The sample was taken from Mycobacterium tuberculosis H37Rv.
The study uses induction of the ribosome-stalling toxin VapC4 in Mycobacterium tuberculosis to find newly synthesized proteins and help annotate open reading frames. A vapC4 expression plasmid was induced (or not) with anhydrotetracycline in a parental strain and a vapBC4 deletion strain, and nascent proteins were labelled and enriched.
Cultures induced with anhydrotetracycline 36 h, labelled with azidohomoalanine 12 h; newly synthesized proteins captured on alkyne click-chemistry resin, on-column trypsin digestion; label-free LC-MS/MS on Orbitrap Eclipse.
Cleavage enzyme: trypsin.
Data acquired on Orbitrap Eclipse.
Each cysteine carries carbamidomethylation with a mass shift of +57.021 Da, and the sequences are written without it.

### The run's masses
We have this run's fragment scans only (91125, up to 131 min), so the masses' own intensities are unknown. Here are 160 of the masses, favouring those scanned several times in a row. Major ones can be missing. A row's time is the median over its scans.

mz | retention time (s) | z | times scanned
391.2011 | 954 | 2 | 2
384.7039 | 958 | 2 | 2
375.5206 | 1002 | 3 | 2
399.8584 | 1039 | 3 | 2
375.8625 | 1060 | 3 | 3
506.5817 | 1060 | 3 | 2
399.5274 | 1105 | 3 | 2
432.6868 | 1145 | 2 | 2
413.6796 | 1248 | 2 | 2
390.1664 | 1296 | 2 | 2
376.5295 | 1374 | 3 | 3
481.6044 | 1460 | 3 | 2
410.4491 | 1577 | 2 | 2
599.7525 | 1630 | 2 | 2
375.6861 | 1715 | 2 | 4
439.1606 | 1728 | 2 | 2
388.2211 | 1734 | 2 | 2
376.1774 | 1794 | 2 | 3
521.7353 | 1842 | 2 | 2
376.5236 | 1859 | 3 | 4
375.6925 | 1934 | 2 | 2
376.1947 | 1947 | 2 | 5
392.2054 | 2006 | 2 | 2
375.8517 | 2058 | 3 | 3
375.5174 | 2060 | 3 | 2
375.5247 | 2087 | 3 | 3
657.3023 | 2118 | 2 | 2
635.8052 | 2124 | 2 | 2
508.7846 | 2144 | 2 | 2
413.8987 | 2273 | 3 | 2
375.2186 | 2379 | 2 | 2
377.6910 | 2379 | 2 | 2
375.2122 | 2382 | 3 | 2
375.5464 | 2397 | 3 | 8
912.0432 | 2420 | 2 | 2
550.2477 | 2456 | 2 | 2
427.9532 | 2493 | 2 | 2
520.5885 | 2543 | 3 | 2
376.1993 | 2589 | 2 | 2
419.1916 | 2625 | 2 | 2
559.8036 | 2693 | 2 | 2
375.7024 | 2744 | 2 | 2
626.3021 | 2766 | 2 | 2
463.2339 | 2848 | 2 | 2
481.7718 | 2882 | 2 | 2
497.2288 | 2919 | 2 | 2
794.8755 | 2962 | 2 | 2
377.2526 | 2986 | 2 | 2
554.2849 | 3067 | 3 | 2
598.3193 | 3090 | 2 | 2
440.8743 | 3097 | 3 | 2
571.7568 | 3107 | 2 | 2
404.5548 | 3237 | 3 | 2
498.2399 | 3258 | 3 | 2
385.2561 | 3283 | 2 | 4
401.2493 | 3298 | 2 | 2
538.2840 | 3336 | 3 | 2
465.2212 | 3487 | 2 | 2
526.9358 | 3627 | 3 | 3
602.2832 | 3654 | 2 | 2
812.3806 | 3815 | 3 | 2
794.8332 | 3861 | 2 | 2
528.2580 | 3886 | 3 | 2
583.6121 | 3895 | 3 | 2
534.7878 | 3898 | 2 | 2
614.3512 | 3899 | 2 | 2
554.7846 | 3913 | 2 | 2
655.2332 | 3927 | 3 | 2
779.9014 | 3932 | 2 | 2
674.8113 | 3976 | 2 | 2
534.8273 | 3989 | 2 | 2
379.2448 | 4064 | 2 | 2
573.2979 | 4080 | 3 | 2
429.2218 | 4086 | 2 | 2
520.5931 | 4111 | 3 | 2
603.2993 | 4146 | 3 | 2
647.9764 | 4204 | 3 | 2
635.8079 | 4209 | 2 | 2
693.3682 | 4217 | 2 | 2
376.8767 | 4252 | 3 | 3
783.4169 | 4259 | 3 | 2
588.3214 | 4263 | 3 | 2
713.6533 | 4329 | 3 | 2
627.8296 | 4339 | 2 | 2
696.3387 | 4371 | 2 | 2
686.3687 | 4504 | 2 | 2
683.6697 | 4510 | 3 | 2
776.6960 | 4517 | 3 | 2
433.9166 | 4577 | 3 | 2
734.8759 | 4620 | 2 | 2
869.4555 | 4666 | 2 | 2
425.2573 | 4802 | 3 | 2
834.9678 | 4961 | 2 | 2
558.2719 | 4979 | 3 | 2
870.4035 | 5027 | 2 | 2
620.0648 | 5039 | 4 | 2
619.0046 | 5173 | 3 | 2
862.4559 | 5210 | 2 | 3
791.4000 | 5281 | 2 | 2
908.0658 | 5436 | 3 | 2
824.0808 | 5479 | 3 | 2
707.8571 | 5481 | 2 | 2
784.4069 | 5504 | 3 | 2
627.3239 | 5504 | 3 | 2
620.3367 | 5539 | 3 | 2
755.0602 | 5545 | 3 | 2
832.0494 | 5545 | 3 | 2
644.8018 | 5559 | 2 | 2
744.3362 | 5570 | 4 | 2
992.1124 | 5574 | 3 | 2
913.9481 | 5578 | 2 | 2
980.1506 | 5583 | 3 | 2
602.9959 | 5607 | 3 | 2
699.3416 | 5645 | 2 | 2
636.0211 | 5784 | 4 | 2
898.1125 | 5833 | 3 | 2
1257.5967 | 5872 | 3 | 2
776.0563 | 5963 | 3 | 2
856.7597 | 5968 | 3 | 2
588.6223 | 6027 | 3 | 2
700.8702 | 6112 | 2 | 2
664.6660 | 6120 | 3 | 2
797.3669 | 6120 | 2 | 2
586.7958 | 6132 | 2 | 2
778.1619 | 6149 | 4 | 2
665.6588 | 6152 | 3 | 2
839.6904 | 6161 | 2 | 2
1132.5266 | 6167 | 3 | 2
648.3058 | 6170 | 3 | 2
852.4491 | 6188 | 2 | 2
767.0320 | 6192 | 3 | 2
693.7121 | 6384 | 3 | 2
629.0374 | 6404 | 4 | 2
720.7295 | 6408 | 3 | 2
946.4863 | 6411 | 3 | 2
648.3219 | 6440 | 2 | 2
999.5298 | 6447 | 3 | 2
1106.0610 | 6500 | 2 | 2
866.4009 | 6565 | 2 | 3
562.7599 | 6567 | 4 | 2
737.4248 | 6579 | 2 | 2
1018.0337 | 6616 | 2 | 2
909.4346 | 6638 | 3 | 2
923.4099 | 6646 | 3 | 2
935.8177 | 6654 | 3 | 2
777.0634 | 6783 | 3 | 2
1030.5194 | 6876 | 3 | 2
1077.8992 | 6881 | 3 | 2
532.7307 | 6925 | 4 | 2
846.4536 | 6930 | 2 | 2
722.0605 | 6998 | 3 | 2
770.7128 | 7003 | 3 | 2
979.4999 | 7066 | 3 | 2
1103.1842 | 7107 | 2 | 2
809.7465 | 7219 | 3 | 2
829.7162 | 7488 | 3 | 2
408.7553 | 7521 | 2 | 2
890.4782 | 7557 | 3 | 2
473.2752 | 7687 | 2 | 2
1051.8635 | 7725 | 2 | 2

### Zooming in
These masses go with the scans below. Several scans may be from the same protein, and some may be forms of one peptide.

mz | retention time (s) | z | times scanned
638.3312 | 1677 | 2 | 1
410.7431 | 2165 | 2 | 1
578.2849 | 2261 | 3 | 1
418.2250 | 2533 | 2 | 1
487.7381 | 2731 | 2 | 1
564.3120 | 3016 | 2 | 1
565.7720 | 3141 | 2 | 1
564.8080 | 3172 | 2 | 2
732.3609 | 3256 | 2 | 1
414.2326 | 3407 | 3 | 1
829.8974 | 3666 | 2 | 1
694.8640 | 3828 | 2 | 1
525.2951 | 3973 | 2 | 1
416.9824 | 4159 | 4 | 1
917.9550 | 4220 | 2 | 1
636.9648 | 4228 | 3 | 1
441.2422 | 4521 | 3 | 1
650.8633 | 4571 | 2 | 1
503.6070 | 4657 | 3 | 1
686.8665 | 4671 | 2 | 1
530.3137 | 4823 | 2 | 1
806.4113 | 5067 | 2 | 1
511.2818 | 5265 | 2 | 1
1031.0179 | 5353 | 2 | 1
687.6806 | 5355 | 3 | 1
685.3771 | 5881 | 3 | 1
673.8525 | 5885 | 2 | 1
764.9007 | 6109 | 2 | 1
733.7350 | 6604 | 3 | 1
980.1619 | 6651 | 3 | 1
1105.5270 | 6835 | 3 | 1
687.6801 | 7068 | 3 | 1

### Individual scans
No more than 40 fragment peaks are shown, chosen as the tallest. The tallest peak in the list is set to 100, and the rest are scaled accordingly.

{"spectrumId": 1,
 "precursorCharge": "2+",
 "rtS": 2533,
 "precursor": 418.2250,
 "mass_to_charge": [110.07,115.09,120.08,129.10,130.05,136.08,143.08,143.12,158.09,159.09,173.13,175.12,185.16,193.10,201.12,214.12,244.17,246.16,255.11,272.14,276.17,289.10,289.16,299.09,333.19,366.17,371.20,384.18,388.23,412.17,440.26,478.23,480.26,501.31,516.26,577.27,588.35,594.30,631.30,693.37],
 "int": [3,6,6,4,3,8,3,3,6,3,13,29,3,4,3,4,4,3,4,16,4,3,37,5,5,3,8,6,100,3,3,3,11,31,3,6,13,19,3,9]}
Peak annotations: a2 115.09 | immonium F 120.08 | b2 143.08 | y1-17 158.09 | y1 175.12 | y2 276.17 | y3 333.19 | y4 480.26 | y5-17 577.27 | y5 594.30 | y6 693.37
Match: AAVNFGTR
Confidence in the match: very strong
Source protein: Copper-exporting P-type ATPase (ctpA, P9WPU1)

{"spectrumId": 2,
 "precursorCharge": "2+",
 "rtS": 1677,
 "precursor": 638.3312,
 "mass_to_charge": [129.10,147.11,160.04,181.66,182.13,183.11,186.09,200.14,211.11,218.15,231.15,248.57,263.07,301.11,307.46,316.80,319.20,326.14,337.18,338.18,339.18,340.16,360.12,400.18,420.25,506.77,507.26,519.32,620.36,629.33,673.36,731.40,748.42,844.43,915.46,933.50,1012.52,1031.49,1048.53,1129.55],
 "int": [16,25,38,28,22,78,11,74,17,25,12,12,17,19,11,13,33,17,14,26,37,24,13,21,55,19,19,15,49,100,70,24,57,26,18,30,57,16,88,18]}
Peak annotations: y1-18 129.10 | y1 147.11 | int. GQ 186.09 | a2 200.14 | b2-17 211.11 | y2 218.15 | int. DGQ 301.11 | y3 319.20 | b3-17 326.14 | b4 400.18 | y4 420.25 | y5 519.32 | y6 620.36 | precursor-18^2+ 629.33 | y7-17 731.40 | y7 748.42 | y9 933.50 | y10-17 1031.49 | y10 1048.53 | b11 1129.55
Match: QVDGQQTVTTAK
Confidence in the match: very strong
Source protein: Large ribosomal subunit assembly factor BipA (typA, O06563)
Probable second peptide in the scan: M(ox)DPAGNPATGTAR [z=2] - b2 263.07 | b3 360.12 | y7 673.36 | y9 844.43 | y10 915.46 | y11 1012.52

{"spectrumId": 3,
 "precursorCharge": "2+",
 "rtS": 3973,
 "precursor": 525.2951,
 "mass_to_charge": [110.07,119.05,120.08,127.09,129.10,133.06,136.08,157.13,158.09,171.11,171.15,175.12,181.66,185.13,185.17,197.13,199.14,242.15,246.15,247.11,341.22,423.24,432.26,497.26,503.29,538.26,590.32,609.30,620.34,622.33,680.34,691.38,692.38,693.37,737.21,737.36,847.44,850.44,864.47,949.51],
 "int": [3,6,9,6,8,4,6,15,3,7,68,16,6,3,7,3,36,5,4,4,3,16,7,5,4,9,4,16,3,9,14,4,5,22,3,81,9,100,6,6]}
Peak annotations: no ion series assigned
Match: unknown

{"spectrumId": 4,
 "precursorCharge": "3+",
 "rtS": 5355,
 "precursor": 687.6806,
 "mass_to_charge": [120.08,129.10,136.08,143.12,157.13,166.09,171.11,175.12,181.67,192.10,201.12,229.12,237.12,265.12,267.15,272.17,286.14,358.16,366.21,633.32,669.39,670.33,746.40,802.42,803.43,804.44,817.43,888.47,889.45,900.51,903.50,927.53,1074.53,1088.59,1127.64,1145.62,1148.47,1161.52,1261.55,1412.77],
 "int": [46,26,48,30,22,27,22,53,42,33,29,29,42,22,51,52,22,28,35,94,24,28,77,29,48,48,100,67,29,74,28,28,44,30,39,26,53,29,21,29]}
Peak annotations: a2 143.12 | b2 171.11 | y1 175.12 | int. AVD 286.14 | y5 633.32 | b7-18 670.33 | y6 746.40 | y7 817.43 | y8 888.47 | y10 1074.53
Match: VATIDTSEAVDAAALCQAVR
Confidence in the match: strong
Source protein: Copper-exporting P-type ATPase (ctpA, P9WPU1)

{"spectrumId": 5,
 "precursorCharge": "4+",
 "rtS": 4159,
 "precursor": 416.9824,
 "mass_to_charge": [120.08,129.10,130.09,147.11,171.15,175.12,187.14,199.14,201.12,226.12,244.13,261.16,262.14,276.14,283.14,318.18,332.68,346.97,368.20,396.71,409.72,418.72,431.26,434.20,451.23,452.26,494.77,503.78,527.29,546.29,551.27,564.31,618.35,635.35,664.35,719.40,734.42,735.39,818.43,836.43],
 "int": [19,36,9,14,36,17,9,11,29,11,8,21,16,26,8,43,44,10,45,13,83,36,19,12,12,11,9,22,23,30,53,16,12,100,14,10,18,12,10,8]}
Peak annotations: y1-18 129.10 | y1-17 130.09 | y1 147.11 | y2-17 244.13 | y2 261.16 | b4^2+ 276.14 | y3 318.18 | b5^2+ 332.68 | b6^2+ 368.20 | b7-18^2+ 409.72 | b7^2+ 418.72 | y4 431.26 | b9-18^2+ 494.77 | b9^2+ 503.78 | y5 546.29 | b4 551.27 | b5 664.35 | b6 735.39 | b7-18 818.43 | b7 836.43
Match: RQEHLATLGLDLGNK
Confidence in the match: very strong
Source protein: Methyltransferase type 12 domain-containing protein (Rv2954c, I6X5U4)
Probable second peptide in the scan: VVALFER [z=2] - y1 175.12 | b2 199.14 | y3 451.23 | y4 564.31 | y5 635.35 | y6 734.42

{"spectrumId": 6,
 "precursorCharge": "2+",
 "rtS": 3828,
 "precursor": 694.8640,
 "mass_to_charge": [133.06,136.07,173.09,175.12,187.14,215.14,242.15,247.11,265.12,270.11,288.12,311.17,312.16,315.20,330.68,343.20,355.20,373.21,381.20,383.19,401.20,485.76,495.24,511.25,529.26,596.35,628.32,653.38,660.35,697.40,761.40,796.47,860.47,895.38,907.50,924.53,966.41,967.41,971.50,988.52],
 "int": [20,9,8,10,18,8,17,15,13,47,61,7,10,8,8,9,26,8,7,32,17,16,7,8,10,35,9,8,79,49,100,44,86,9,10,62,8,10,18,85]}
Peak annotations: y1 175.12 | int. TI-28 187.14 | int. TI 215.14 | int. IQ 242.15 | b3-18 270.11 | b3 288.12 | int. TIQ 343.20 | a4 373.21 | y6^2+ 381.20 | b4-18 383.19 | b4 401.20 | y8-18^2+ 485.76 | b5-18 511.25 | b5 529.26 | y5-64 596.35 | b6 628.32 | y5 660.35 | y6-64 697.40 | y6 761.40 | y7-64 796.47 | y7 860.47 | y8-64 924.53 | y8-17 971.50 | y8 988.52
Match: ADTIQVTPQM(ox)LR
Confidence in the match: very strong
Source protein: ESAT-6-like protein EsxD (esxD, O05453)

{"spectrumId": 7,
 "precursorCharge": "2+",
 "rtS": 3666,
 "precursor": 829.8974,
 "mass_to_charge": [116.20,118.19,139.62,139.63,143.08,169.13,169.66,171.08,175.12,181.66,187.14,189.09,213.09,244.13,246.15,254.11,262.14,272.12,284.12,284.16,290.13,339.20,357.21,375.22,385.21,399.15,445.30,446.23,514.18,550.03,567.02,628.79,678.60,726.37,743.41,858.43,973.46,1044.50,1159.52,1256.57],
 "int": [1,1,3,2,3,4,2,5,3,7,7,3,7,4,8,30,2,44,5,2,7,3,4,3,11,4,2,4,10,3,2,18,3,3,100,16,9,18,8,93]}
Peak annotations: b2-18 171.08 | y1 175.12 | b2 189.09 | int. PD 213.09 | y2 246.15 | a3 262.14 | b3-18 272.12 | int. PDA 284.12 | b3 290.13 | b4-18 385.21 | int. PDAD 399.15 | y4 446.23 | int. PDADD 514.18 | y12^2+ 628.79 | y7-17 726.37 | y7 743.41 | y8 858.43 | y9 973.46 | y10 1044.50 | y11 1159.52 | y12 1256.57
Match: TSTIPDADDPSIAEAR
Confidence in the match: very strong
Source protein: Uncharacterized protein Rv2658c (Rv2658c, P9WL47)

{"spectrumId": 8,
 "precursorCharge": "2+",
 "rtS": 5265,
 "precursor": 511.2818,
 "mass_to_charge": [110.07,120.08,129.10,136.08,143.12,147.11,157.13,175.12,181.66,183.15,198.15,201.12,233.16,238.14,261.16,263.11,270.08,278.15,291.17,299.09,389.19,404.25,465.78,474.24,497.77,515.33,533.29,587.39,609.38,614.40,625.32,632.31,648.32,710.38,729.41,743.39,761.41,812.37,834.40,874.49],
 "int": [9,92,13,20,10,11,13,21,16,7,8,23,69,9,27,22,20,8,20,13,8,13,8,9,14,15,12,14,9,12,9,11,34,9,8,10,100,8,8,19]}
Peak annotations: immonium F 120.08 | y1-18 129.10 | y1 147.11 | a2 233.16 | b2 261.16 | y3 291.17 | y4 404.25 | y5 533.29 | y6 648.32 | y7 761.41 | y8 874.49
Match: FLLDELGSK
Confidence in the match: very strong
Source protein: Conserved protein (Rv1084, O53432)

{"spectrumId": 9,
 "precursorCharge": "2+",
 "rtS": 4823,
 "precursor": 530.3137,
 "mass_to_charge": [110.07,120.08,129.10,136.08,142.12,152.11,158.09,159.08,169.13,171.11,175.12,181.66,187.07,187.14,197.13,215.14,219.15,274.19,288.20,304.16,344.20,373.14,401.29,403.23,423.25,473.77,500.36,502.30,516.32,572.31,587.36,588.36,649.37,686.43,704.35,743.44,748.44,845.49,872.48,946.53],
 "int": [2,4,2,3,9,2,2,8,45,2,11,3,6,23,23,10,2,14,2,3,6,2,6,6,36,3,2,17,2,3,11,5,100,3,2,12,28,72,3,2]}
Peak annotations: immonium F 120.08 | y1-17 158.09 | y1 175.12 | a2 187.14 | b2-18 197.13 | b2 215.14 | y2 274.19 | int. PVF 344.20 | y3 403.23 | y7^2+ 423.25 | y8^2+ 473.77 | y4 502.30 | int. PVFVE 572.31 | y5 649.37 | y6 748.44 | y7 845.49
Match: ITPVFVEVR
Confidence in the match: very strong
Source protein: Ribonuclease J (rnj, P9WGZ9)

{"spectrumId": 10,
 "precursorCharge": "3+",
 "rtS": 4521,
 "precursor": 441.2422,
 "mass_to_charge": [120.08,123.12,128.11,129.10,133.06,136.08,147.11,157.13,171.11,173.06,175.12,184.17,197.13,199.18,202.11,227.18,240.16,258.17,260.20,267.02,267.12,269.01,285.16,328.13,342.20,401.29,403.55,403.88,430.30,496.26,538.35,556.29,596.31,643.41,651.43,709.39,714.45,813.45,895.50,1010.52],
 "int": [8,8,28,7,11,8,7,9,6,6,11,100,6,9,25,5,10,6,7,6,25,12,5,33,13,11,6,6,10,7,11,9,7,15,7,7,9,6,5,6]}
Peak annotations: y1 175.12 | y3 401.29 | y10^3+ 403.55 | y10^3+ M+1 403.88 | y4 538.35 | y9^2+ 556.29 | y5 651.43 | y7 895.50 | y8 1010.52
Match: LPTDDELHLIR
Confidence in the match: strong
Source protein: Cholesterol ring-cleaving hydrolase IpdB subunit (ipdB, P9WPV9)

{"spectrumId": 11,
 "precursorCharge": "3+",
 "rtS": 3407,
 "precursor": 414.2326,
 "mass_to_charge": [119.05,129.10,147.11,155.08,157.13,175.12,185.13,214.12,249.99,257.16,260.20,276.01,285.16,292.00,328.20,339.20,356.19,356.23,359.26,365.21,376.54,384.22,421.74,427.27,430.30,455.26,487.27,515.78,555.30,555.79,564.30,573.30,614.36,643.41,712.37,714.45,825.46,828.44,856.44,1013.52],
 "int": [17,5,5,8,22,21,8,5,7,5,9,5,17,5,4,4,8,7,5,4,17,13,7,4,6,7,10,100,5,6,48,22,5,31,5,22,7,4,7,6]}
Peak annotations: int. PG 155.08 | y1 175.12 | y6^2+ 365.21 | y10^3+ 376.54 | y7^2+ 421.74 | y8^2+ 487.27 | y9^2+ 515.78 | y10-17^2+ 555.79 | y10^2+ 564.30 | y5 573.30 | y6-17 712.37 | y7-17 825.46 | y9-17 1013.52
Match: LPGMLRPTAER
Confidence in the match: very strong
Source protein: Methyltransferase type 12 domain-containing protein (Rv2954c, I6X5U4)
Probable second peptide in the scan: LAGGVAVIK [z=2] - y1 147.11 | b2 185.13 | y2 260.20 | y3 359.26 | y4 430.30 | y7 643.41 | y8 714.45

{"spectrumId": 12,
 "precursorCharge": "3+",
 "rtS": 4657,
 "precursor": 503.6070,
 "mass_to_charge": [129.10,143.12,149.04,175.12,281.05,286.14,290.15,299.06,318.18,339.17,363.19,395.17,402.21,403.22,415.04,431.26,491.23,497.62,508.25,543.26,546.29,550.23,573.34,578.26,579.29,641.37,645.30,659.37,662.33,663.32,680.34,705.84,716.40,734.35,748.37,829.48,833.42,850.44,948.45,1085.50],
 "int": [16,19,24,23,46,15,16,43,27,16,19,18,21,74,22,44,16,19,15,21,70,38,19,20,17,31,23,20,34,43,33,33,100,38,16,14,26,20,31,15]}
Against scan 5, this peptide measures about 156.10 Da lighter. Recurring here: scan 5's y3, y4 and y5. Moved by the same mass, divided by the ion's charge: that scan's b4 to 395.17 (b3 here), b5 to 508.25 (b4 here), b6 to 579.29 (b5 here), b6^2+ to 290.15 (b5^2+ here), b7 to 680.34 (b6 here).
Peak annotations: y1-18 129.10 | int. GLD 286.14 | b5^2+ 290.15 | y3 318.18 | b3 395.17 | y4 431.26 | b4-17 491.23 | b4 508.25 | y5 546.29 | b5 579.29 | y6-18 641.37 | y6 659.37 | b6-18 662.33 | b6-17 663.32 | b6 680.34 | y7 716.40 | y8 829.48 | b8-17 833.42 | b8 850.44
Match: QEHLATLGLDLGNK
Confidence in the match: very strong
Source protein: Methyltransferase type 12 domain-containing protein (Rv2954c, I6X5U4)

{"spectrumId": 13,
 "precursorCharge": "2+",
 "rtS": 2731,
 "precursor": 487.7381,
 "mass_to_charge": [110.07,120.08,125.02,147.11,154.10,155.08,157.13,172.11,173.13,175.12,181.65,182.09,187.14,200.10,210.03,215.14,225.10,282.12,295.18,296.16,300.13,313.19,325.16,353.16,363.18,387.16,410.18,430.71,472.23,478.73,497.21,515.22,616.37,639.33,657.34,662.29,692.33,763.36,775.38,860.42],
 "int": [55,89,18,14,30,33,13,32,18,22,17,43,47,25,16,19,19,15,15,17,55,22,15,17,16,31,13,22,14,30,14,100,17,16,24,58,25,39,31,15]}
Peak annotations: immonium H 110.07 | immonium F 120.08 | a2 172.11 | b2-18 182.09 | b2 200.10 | int. SH 225.10 | y3-18 282.12 | b3-18 295.18 | b3-17 296.16 | y3 300.13 | b3 313.19 | int. GASH 353.16 | y4 387.16 | precursor-18^2+ 478.73 | y6-18 497.21 | y6 515.22 | b7-18 657.34 | y7 662.29 | y8 775.38
Match: QALFGASHGS
Confidence in the match: very strong
Source protein: ESAT-6-like protein EsxD (esxD, O05453)

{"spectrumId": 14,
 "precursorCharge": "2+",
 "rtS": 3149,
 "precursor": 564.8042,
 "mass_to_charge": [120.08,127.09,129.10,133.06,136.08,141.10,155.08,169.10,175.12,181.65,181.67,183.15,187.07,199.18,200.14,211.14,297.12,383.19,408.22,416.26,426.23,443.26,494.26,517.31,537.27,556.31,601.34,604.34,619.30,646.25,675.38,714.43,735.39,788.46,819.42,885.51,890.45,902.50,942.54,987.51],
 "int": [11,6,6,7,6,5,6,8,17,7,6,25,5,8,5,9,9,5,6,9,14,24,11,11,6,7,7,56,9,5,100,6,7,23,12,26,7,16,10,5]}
Peak annotations: int. GP-28 127.09 | int. GP 155.08 | y1 175.12 | int. PI-28 183.15 | b2 187.07 | int. PI 211.14 | int. N(deam)GPI 383.19 | y4 416.26 | y9^2+ 443.26 | y5 517.31 | y6 604.34 | y7 675.38 | y8 788.46 | y9 885.51 | y10 942.54
Match: AN(deam)GPIASTGLAR
Confidence in the match: very strong
Source protein: Methyltransferase type 12 domain-containing protein (Rv2954c, I6X5U4)

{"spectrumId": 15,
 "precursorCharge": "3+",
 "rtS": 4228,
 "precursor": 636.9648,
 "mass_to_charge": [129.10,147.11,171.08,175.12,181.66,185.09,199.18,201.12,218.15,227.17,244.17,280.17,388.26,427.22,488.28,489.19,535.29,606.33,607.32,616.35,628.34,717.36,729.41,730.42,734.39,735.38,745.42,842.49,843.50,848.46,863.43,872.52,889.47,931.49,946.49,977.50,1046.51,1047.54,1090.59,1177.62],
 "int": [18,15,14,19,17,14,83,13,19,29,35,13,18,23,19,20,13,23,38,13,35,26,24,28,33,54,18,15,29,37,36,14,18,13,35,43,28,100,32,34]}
Peak annotations: y1-18 129.10 | y1 147.11 | b2-18 171.08 | y2-17 201.12 | y2 218.15 | y4 388.26 | b5 489.19 | y5 535.29 | y6 606.33 | y7-17 717.36 | y7 734.39 | y8 863.43
Match: STANDIQANMEQAM(ox)GIAK
Confidence in the match: strong
Source protein: ESAT-6-like protein EsxD (esxD, O05453)

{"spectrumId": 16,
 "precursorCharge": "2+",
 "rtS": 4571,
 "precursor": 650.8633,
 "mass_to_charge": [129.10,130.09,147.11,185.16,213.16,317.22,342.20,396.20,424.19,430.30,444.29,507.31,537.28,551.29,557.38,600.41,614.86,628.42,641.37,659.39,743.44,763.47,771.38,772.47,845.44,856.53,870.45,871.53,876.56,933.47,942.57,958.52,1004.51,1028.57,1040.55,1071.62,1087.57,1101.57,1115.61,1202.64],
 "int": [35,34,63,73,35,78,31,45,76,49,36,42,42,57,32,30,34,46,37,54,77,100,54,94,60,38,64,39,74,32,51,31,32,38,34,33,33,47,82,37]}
Peak annotations: y6-18 641.37 | y6 659.39 | y7 772.47 | y8 871.53 | y9 942.57 | y10 1071.62
Match: SAAEAVLTAQLAR
Confidence in the match: strong
Could also be: IVELGGAEGDVLK selected as M+1 (very weak)
More than one sequence is compatible with the scan.
Source protein: Thiazole synthase (thiG, P9WG73)
Probable second peptide in the scan: ASAGHIYAVIGLK [z=2] - y1 147.11 | y3 317.22 | b5 424.19 | y4 430.30 | b6 537.28 | y6 600.41 | y7 763.47 | b8 771.38 | b9 870.45 | y8 876.56 | b11 1040.55

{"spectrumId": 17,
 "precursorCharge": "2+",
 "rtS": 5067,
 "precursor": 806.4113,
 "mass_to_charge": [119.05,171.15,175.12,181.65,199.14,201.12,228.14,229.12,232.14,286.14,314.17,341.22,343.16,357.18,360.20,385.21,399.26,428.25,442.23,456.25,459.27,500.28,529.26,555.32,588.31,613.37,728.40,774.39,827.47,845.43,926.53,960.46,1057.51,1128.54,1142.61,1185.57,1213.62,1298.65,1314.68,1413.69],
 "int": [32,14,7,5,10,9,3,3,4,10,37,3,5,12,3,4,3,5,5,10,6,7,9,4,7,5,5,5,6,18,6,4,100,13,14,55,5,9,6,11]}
Peak annotations: a2 171.15 | y1 175.12 | b2 199.14 | int. DI-28 201.12 | int. VQ 228.14 | int. DI 229.12 | y2 232.14 | int. DIG 286.14 | b3 314.17 | int. EVQ 357.18 | y3 360.20 | int. VDIG 385.21 | y4 459.27 | y9^2+ 529.26 | b6 555.32 | y5 588.31 | y6 774.39 | y7 845.43 | y8 960.46 | y9 1057.51 | y10 1128.54 | y11 1185.57 | y12 1298.65 | y13 1413.69
Match: VVDIGAPDAWEVQGR
Confidence in the match: very strong
Source protein: Large ribosomal subunit assembly factor BipA (typA, O06563)

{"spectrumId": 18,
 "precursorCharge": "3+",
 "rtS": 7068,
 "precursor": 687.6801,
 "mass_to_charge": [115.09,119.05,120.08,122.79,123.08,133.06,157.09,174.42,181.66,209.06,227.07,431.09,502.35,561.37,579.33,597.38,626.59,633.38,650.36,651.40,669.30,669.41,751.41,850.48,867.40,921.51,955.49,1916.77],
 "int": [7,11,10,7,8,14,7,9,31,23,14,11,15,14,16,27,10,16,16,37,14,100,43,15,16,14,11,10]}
Peak annotations: a2 115.09 | y5 579.33 | y6 650.36 | y7 751.41 | y8 850.48 | b10 867.40 | y9 921.51
Match: AADPPAMAAAMAAAVTAGYLAR
Confidence in the match: strong
Source protein: Thiazole synthase (thiG, P9WG73)

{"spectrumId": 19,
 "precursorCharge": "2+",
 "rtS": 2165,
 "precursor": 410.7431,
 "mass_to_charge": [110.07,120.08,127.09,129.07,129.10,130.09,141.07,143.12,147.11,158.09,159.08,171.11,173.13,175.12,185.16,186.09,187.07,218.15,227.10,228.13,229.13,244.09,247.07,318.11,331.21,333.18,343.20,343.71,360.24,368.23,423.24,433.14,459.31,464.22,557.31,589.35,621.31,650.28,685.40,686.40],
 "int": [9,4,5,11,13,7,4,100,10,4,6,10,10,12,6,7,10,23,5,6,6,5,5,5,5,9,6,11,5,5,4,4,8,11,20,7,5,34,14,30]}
Peak annotations: immonium F 120.08 | y1-17 158.09 | y1 175.12 | y3 331.21 | b3 343.20 | b5 589.35
Match: RVSFVGR
Confidence in the match: strong
Source protein: Ribonuclease J (rnj, P9WGZ9)
Probable second peptide in the scan: GLGEMDAK [z=2] - y1 147.11 | b2 171.11 | y2 218.15 | b3 228.13 | y3 333.18 | y4 464.22 | y6 650.28

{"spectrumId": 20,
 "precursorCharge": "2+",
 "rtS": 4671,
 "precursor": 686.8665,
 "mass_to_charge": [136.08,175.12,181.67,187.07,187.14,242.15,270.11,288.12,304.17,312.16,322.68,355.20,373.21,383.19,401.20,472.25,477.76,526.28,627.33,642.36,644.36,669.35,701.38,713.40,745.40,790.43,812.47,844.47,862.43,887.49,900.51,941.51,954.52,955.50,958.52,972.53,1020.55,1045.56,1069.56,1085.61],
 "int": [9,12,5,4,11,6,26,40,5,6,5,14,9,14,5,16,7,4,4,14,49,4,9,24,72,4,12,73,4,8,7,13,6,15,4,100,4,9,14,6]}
Against scan 6, this peptide measures about 16.00 Da lighter. The peaks in common include scan 6's b3, b4 and y1. Moved by the same mass, divided by the ion's charge: scan 6's y5 to 644.36, y6 to 745.40, y6^2+ to 373.21, y7 to 844.47, y8 to 972.53.
Peak annotations: y1 175.12 | b2 187.07 | int. IQ 242.15 | b3-18 270.11 | b3 288.12 | y6^2+ 373.21 | b4-18 383.19 | b4 401.20 | y8-18^2+ 477.76 | y5-17 627.33 | y5 644.36 | y6 745.40 | y7 844.47 | y8-18 954.52 | y8-17 955.50 | y8 972.53 | y9 1085.61
Match: ADTIQVTPQMLR
Confidence in the match: very strong
Source protein: ESAT-6-like protein EsxD (esxD, O05453)

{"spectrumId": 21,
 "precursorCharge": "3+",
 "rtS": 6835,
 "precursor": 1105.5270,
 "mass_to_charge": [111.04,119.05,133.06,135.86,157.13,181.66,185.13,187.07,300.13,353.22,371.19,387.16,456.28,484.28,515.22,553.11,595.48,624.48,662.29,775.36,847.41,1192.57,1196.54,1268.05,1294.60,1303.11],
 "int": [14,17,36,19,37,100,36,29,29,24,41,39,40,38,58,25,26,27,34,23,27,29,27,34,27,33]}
Compared with scan 13, this peptide measures about 2340.10 Da heavier. The peaks in common include scan 13's y3, y4, y6 and y7.
Peak annotations: a2 157.13 | b2 185.13 | int. EG 187.07 | y3 300.13 | b4 371.19 | y4 387.16 | a5 456.28 | b5 484.28 | y6 515.22 | y7 662.29 | y12 1192.57
Match: LAEGLVQAAALMEGHEADSQTAFQALFGASHGS
Confidence in the match: strong
Source protein: ESAT-6-like protein EsxD (esxD, O05453)

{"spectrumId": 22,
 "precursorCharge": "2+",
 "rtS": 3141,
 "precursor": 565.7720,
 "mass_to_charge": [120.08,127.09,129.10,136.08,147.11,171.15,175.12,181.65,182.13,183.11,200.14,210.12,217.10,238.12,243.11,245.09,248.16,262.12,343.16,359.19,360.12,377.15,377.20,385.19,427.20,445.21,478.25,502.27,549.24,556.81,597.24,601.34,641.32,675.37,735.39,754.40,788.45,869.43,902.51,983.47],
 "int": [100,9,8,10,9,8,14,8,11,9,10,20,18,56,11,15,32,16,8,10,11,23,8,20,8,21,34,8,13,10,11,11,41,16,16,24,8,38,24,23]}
Peak annotations: immonium F 120.08 | y1-18 129.10 | immonium Y 136.08 | y1 147.11 | b2-17 245.09 | y2 248.16 | b2 262.12 | int. NDL 343.16 | y3-18 359.19 | b3-17 360.12 | b3 377.15 | y3 377.20 | y4 478.25 | y5 641.32 | y6 754.40 | y7 869.43 | y8 983.47
Match: FNDLYTETK
Confidence in the match: very strong
Source protein: 3 beta-hydroxysteroid dehydrogenase/Delta 5-->4-isomerase (Rv1106c, P9WQP7)

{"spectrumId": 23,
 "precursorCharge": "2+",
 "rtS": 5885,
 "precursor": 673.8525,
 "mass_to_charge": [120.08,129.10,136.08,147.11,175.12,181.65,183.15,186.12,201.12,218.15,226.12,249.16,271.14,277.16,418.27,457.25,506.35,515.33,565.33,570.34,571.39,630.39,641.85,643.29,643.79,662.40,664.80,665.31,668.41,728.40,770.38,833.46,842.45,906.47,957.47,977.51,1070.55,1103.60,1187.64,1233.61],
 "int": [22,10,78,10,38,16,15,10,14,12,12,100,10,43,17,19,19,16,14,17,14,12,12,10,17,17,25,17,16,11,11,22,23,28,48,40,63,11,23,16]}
Peak annotations: immonium F 120.08 | y1-18 129.10 | immonium Y 136.08 | y1 147.11 | y2-17 201.12 | y2 218.15 | a2 249.16 | b2 277.16 | y4 418.27 | y5 565.33 | y6 728.40 | y7 842.45 | y8 957.47 | y9 1070.55 | y10 1233.61
Match: LYLDNYFSIAK
Confidence in the match: very strong
Source protein: 3 beta-hydroxysteroid dehydrogenase/Delta 5-->4-isomerase (Rv1106c, P9WQP7)
Probable second peptide in the scan: VNGVVGHGIPIADEFVQIR [z=3] - y1 175.12 | b3 271.14 | y4 515.33 | y5 662.40 | b9 833.46 | y7 906.47 | y8 977.51 | y10 1187.64

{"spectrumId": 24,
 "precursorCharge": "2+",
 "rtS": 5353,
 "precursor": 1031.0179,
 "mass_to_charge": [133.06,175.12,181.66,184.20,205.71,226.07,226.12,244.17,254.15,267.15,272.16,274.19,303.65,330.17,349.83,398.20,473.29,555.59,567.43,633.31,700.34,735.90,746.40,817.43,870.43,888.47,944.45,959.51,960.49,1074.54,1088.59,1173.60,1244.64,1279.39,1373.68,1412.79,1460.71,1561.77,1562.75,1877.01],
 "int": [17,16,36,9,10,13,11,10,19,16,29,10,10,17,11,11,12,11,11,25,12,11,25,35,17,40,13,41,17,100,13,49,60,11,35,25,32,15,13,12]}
The same neutral mass as scan 4, at another charge and at about the same time. The peaks in common include scan 4's y1, y5, y6, y7, y8 and y10.
Peak annotations: y1 175.12 | a3 244.17 | b3-18 254.15 | b3 272.16 | y2 274.19 | int. TID 330.17 | y4 473.29 | y5 633.31 | y6 746.40 | y7 817.43 | b9-18 870.43 | y8 888.47 | y9 959.51 | y10 1074.54 | y11 1173.60 | y12 1244.64 | y13 1373.68 | y14 1460.71 | y15 1561.77
Match: VATIDTSEAVDAAALCQAVR
Confidence in the match: very strong
Source protein: Copper-exporting P-type ATPase (ctpA, P9WPU1)

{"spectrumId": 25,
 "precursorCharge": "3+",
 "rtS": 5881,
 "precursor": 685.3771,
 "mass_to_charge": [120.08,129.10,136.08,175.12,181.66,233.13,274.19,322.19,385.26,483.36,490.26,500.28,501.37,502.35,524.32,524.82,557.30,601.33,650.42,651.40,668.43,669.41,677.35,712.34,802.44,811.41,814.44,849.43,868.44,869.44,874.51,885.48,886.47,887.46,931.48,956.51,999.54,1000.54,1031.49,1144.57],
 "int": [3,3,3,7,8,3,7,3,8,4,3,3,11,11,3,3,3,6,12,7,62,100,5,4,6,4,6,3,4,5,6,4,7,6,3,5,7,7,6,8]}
Peak annotations: y1 175.12 | y3 385.26 | y4 500.28 | y5 601.33 | y7 814.44 | b8-18 868.44 | y8 885.48 | y9 956.51 | b9 999.54 | b9 M+1 1000.54
Match: KVEAELESLVAANVTDPIR
Confidence in the match: very strong
Source protein: Ribonuclease J (rnj, P9WGZ9)

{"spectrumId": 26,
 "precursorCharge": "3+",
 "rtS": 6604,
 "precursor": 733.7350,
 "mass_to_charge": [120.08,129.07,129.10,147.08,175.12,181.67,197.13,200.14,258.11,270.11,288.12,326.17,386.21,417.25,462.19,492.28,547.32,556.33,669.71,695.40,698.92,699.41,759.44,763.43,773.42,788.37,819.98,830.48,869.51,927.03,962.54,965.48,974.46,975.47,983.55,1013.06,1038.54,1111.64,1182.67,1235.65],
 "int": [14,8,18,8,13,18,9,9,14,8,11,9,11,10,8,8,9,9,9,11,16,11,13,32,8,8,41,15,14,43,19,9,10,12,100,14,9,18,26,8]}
Peak annotations: a2 147.08 | y1 175.12 | int. AK 200.14 | b3-18 258.11 | int. TAD-18 270.11 | int. TAD 288.12 | y3 417.25 | b5 462.19 | y8^2+ 492.28 | y9-18^2+ 547.32 | y9^2+ 556.33 | y12^2+ 698.92 | y13^2+ 763.43 | y6 773.42 | y14^2+ 819.98 | y15^2+ 869.51 | y16^2+ 927.03 | y17^2+ 962.54 | y8 983.55 | b19^2+ 1013.06 | y9 1111.64 | y10 1182.67
Match: SSTADVIETLAKPLQLDLER
Confidence in the match: very strong
Source protein: Large ribosomal subunit assembly factor BipA (typA, O06563)

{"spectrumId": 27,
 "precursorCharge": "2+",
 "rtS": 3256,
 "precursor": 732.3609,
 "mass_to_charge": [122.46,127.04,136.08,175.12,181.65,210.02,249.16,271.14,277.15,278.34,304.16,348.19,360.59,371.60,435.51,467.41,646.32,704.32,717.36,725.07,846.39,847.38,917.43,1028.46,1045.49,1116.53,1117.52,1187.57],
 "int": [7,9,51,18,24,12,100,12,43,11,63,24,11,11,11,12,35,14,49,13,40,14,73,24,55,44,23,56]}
Peak annotations: immonium Y 136.08 | y1 175.12 | a2 249.16 | int. AAQ 271.14 | b2 277.15 | y2 304.16 | b3 348.19 | y6 646.32 | y7 717.36 | y8 846.39 | y9 917.43 | y10-17 1028.46 | y10 1045.49 | y11 1116.53 | y12 1187.57
Match: YLAAQAEAGGIDER
Confidence in the match: very strong
Source protein: XshC-Cox1 family protein (Rv0376c, O53711)

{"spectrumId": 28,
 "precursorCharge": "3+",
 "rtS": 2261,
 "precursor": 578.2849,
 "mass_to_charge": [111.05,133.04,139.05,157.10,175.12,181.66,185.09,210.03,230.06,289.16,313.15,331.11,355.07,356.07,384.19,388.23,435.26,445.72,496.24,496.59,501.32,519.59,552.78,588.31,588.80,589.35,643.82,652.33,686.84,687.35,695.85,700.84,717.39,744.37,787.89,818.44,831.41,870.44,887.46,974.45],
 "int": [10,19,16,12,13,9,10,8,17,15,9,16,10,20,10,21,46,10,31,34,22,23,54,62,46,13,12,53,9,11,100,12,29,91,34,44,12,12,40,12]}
Peak annotations: immonium C(cam) 133.04 | int. SP-28 157.10 | y1 175.12 | int. SP 185.09 | int. PSQ 313.15 | int. PSQA 384.19 | y8^2+ 445.72 | y9^2+ 496.24 | y14^3+ 496.59 | y10^2+ 552.78 | y12-17^2+ 643.82 | y12^2+ 652.33 | y13-18^2+ 686.84 | y13-18^2+ M+1 687.35 | y13^2+ 695.85 | y14^2+ 744.37 | y15^2+ 787.89 | y16^2+ 831.41 | y9-17 974.45
Match: ASSPSQAITGTGCRPSR
Confidence in the match: very strong
Source protein: Methyltransferase type 12 domain-containing protein (Rv2954c, I6X5U4)

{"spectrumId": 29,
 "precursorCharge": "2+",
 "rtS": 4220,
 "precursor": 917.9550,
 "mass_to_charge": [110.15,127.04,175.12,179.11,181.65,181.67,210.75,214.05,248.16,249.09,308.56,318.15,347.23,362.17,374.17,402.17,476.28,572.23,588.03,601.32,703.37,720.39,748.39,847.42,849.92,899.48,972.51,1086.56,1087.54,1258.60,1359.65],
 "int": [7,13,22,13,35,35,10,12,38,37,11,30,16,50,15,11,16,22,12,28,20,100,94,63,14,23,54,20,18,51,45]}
Peak annotations: y1 175.12 | b2 249.09 | b3 362.17 | y10 972.51 | y11 1086.56 | y13 1258.60 | y14 1359.65
Match: TM(ox)LLTGDNPESAAAVATR selected as M+1
Confidence in the match: strong
Source protein: Copper-exporting P-type ATPase (ctpA, P9WPU1)

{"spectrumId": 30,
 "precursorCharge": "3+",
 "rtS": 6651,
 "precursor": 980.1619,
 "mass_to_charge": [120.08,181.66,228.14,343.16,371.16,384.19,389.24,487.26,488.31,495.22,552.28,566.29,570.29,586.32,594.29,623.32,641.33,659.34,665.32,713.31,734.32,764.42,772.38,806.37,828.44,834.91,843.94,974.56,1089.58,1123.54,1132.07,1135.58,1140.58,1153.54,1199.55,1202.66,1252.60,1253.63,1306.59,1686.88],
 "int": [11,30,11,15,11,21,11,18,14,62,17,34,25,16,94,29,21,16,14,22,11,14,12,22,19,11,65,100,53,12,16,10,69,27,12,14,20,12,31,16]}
Peak annotations: immonium F 120.08 | b3 228.14 | int. NLD 343.16 | int. PDGT 371.16 | y3 389.24 | b6 487.26 | y4 488.31 | int. PPDGQ 495.22 | b7-18 570.29 | int. PLFEV 586.32 | int. PPDGQV 594.29 | b8-18 641.33 | b8 659.34 | y6 764.42 | y15^2+ 843.94 | y8 974.56 | y9 1089.58 | y21-17^2+ 1132.07 | y21^2+ 1140.58 | b13 1153.54 | y10 1202.66 | b14 1252.60 | y15 1686.88
Match: AGVASTTAPPDGQVPDGTNLDPLFEVLEK
Confidence in the match: strong
Source protein: Large ribosomal subunit assembly factor BipA (typA, O06563)

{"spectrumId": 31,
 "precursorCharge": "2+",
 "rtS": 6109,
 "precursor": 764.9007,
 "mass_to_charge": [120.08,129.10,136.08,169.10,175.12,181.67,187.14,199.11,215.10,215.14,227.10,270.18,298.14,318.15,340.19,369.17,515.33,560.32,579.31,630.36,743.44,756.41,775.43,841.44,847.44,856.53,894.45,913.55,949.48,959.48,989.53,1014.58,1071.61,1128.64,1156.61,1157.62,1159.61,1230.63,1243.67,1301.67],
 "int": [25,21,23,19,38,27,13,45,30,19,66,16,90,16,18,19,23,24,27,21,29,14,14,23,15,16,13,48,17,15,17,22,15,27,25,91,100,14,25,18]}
Peak annotations: y1 175.12 | b2 215.10 | y4 515.33 | y5 630.36 | y6 743.44 | y7 856.53 | y8 913.55 | y9 1014.58 | y10 1071.61 | y11 1128.64 | y12 1243.67
Match: VDADGGTGLLDLLNR
Confidence in the match: very strong
Source protein: Thiazole synthase (thiG, P9WG73)

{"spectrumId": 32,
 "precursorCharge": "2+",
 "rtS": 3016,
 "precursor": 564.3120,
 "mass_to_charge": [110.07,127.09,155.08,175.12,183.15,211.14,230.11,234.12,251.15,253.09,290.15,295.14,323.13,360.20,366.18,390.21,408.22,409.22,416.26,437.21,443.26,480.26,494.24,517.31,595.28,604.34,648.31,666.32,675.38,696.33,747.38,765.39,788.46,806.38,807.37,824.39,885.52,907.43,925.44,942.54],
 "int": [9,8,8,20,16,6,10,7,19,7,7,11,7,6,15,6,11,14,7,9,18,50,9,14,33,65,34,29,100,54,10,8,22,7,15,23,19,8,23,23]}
Relative to scan 14, this peptide measures about 0.98 Da lighter. Recurring here: that scan's y4, y5, y6, y7, y8, y9, y9^2+ and y10.
Peak annotations: y1 175.12 | b4-17 323.13 | y4 416.26 | y9^2+ 443.26 | y5 517.31 | y6 604.34 | y7 675.38 | y8 788.46 | y9 885.52 | y10 942.54
Match: ANGPIASTGLAR
Confidence in the match: very strong
Source protein: Methyltransferase type 12 domain-containing protein (Rv2954c, I6X5U4)
Probable second peptide in the scan: LHDAGATVTQTDASFR [z=3] - b2 251.15 | b3 366.18 | y3 409.22 | b4 437.21 | y4 480.26 | b5 494.24 | y5 595.28 | b7 666.32 | y6 696.33 | b8 765.39 | y7 824.39 | y8 925.44

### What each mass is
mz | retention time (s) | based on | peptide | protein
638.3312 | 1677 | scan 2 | QVDGQQTVTTAK | typA
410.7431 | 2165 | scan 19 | RVSFVGR | rnj
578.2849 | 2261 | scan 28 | ASSPSQAITGTGCRPSR | Methyltransferase type 12 domain-containing protein (I6X5U4)
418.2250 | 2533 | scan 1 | AAVNFGTR | ctpA
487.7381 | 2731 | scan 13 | QALFGASHGS | esxD
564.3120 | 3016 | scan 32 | ANGPIASTGLAR | Methyltransferase type 12 domain-containing protein (I6X5U4)
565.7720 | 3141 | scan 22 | FNDLYTETK | Rv1106c
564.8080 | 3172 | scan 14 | AN(deam)GPIASTGLAR | Methyltransferase type 12 domain-containing protein (I6X5U4)
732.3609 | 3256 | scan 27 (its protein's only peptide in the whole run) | YLAAQAEAGGIDER | XshC-Cox1 family protein (O53711) (rests on one peptide)
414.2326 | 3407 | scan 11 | LPGMLRPTAER | Methyltransferase type 12 domain-containing protein (I6X5U4)
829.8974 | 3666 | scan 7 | TSTIPDADDPSIAEAR | Rv2658c
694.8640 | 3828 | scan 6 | ADTIQVTPQM(ox)LR | esxD
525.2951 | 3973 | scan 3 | unknown | -
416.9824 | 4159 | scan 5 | RQEHLATLGLDLGNK | Methyltransferase type 12 domain-containing protein (I6X5U4)
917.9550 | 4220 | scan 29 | TM(ox)LLTGDNPESAAAVATR selected as M+1 | ctpA
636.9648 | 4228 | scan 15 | STANDIQANMEQAM(ox)GIAK | esxD
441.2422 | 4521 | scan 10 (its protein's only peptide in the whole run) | LPTDDELHLIR | ipdB (rests on one peptide)
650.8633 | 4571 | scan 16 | SAAEAVLTAQLAR | thiG
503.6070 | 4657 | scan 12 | QEHLATLGLDLGNK | Methyltransferase type 12 domain-containing protein (I6X5U4)
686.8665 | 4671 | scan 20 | ADTIQVTPQMLR | esxD
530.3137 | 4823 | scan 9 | ITPVFVEVR | rnj
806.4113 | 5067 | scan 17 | VVDIGAPDAWEVQGR | typA
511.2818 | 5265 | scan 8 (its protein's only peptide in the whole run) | FLLDELGSK | Conserved protein (O53432) (rests on one peptide)
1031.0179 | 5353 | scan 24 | VATIDTSEAVDAAALCQAVR | ctpA
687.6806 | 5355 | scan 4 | VATIDTSEAVDAAALCQAVR | ctpA
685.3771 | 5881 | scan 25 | KVEAELESLVAANVTDPIR | rnj
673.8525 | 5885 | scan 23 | LYLDNYFSIAK | Rv1106c
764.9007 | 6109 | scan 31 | VDADGGTGLLDLLNR | thiG
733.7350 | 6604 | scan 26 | SSTADVIETLAKPLQLDLER | typA
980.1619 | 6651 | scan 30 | AGVASTTAPPDGQVPDGTNLDPLFEVLEK | typA
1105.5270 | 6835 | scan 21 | LAEGLVQAAALMEGHEADSQTAFQALFGASHGS | esxD
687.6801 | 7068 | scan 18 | AADPPAMAAAMAAAVTAGYLAR | thiG

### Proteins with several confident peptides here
- Scans 1, 4, 24 and 29: 3 peptides of Copper-exporting P-type ATPase (ctpA, P9WPU1). These scans cover residues 44-71 and 586-603 of its 761 residues.
- Scans 2, 17, 26 and 30: 4 peptides of Large ribosomal subunit assembly factor BipA (typA, O06563). These scans cover residues 181-209, 259-270, 368-382 and 568-587 of its 628 residues.
- Scans 5, 11, 12, 14, 28 and 32: 5 peptides of Methyltransferase type 12 domain-containing protein (Rv2954c, I6X5U4). These scans cover residues 3-13, 27-41, 156-172 and 204-215 of its 241 residues.
- Scans 6, 13, 15, 20 and 21: 4 peptides of ESAT-6-like protein EsxD (esxD, O05453). These scans cover residues 2-31 and 75-107 of its 107 residues.
- Scans 9, 19 and 25: 3 peptides of Ribonuclease J (rnj, P9WGZ9). These scans cover residues 121-129, 258-264 and 510-528 of its 558 residues.
- Scans 16, 18 and 31: 3 peptides of Thiazole synthase (thiG, P9WG73). These scans cover residues 49-63, 77-89 and 213-234 of its 252 residues.
- Scans 22 and 23: 2 peptides of 3 beta-hydroxysteroid dehydrogenase/Delta 5-->4-isomerase (Rv1106c, P9WQP7). These scans cover residues 154-162 and 314-324 of its 370 residues.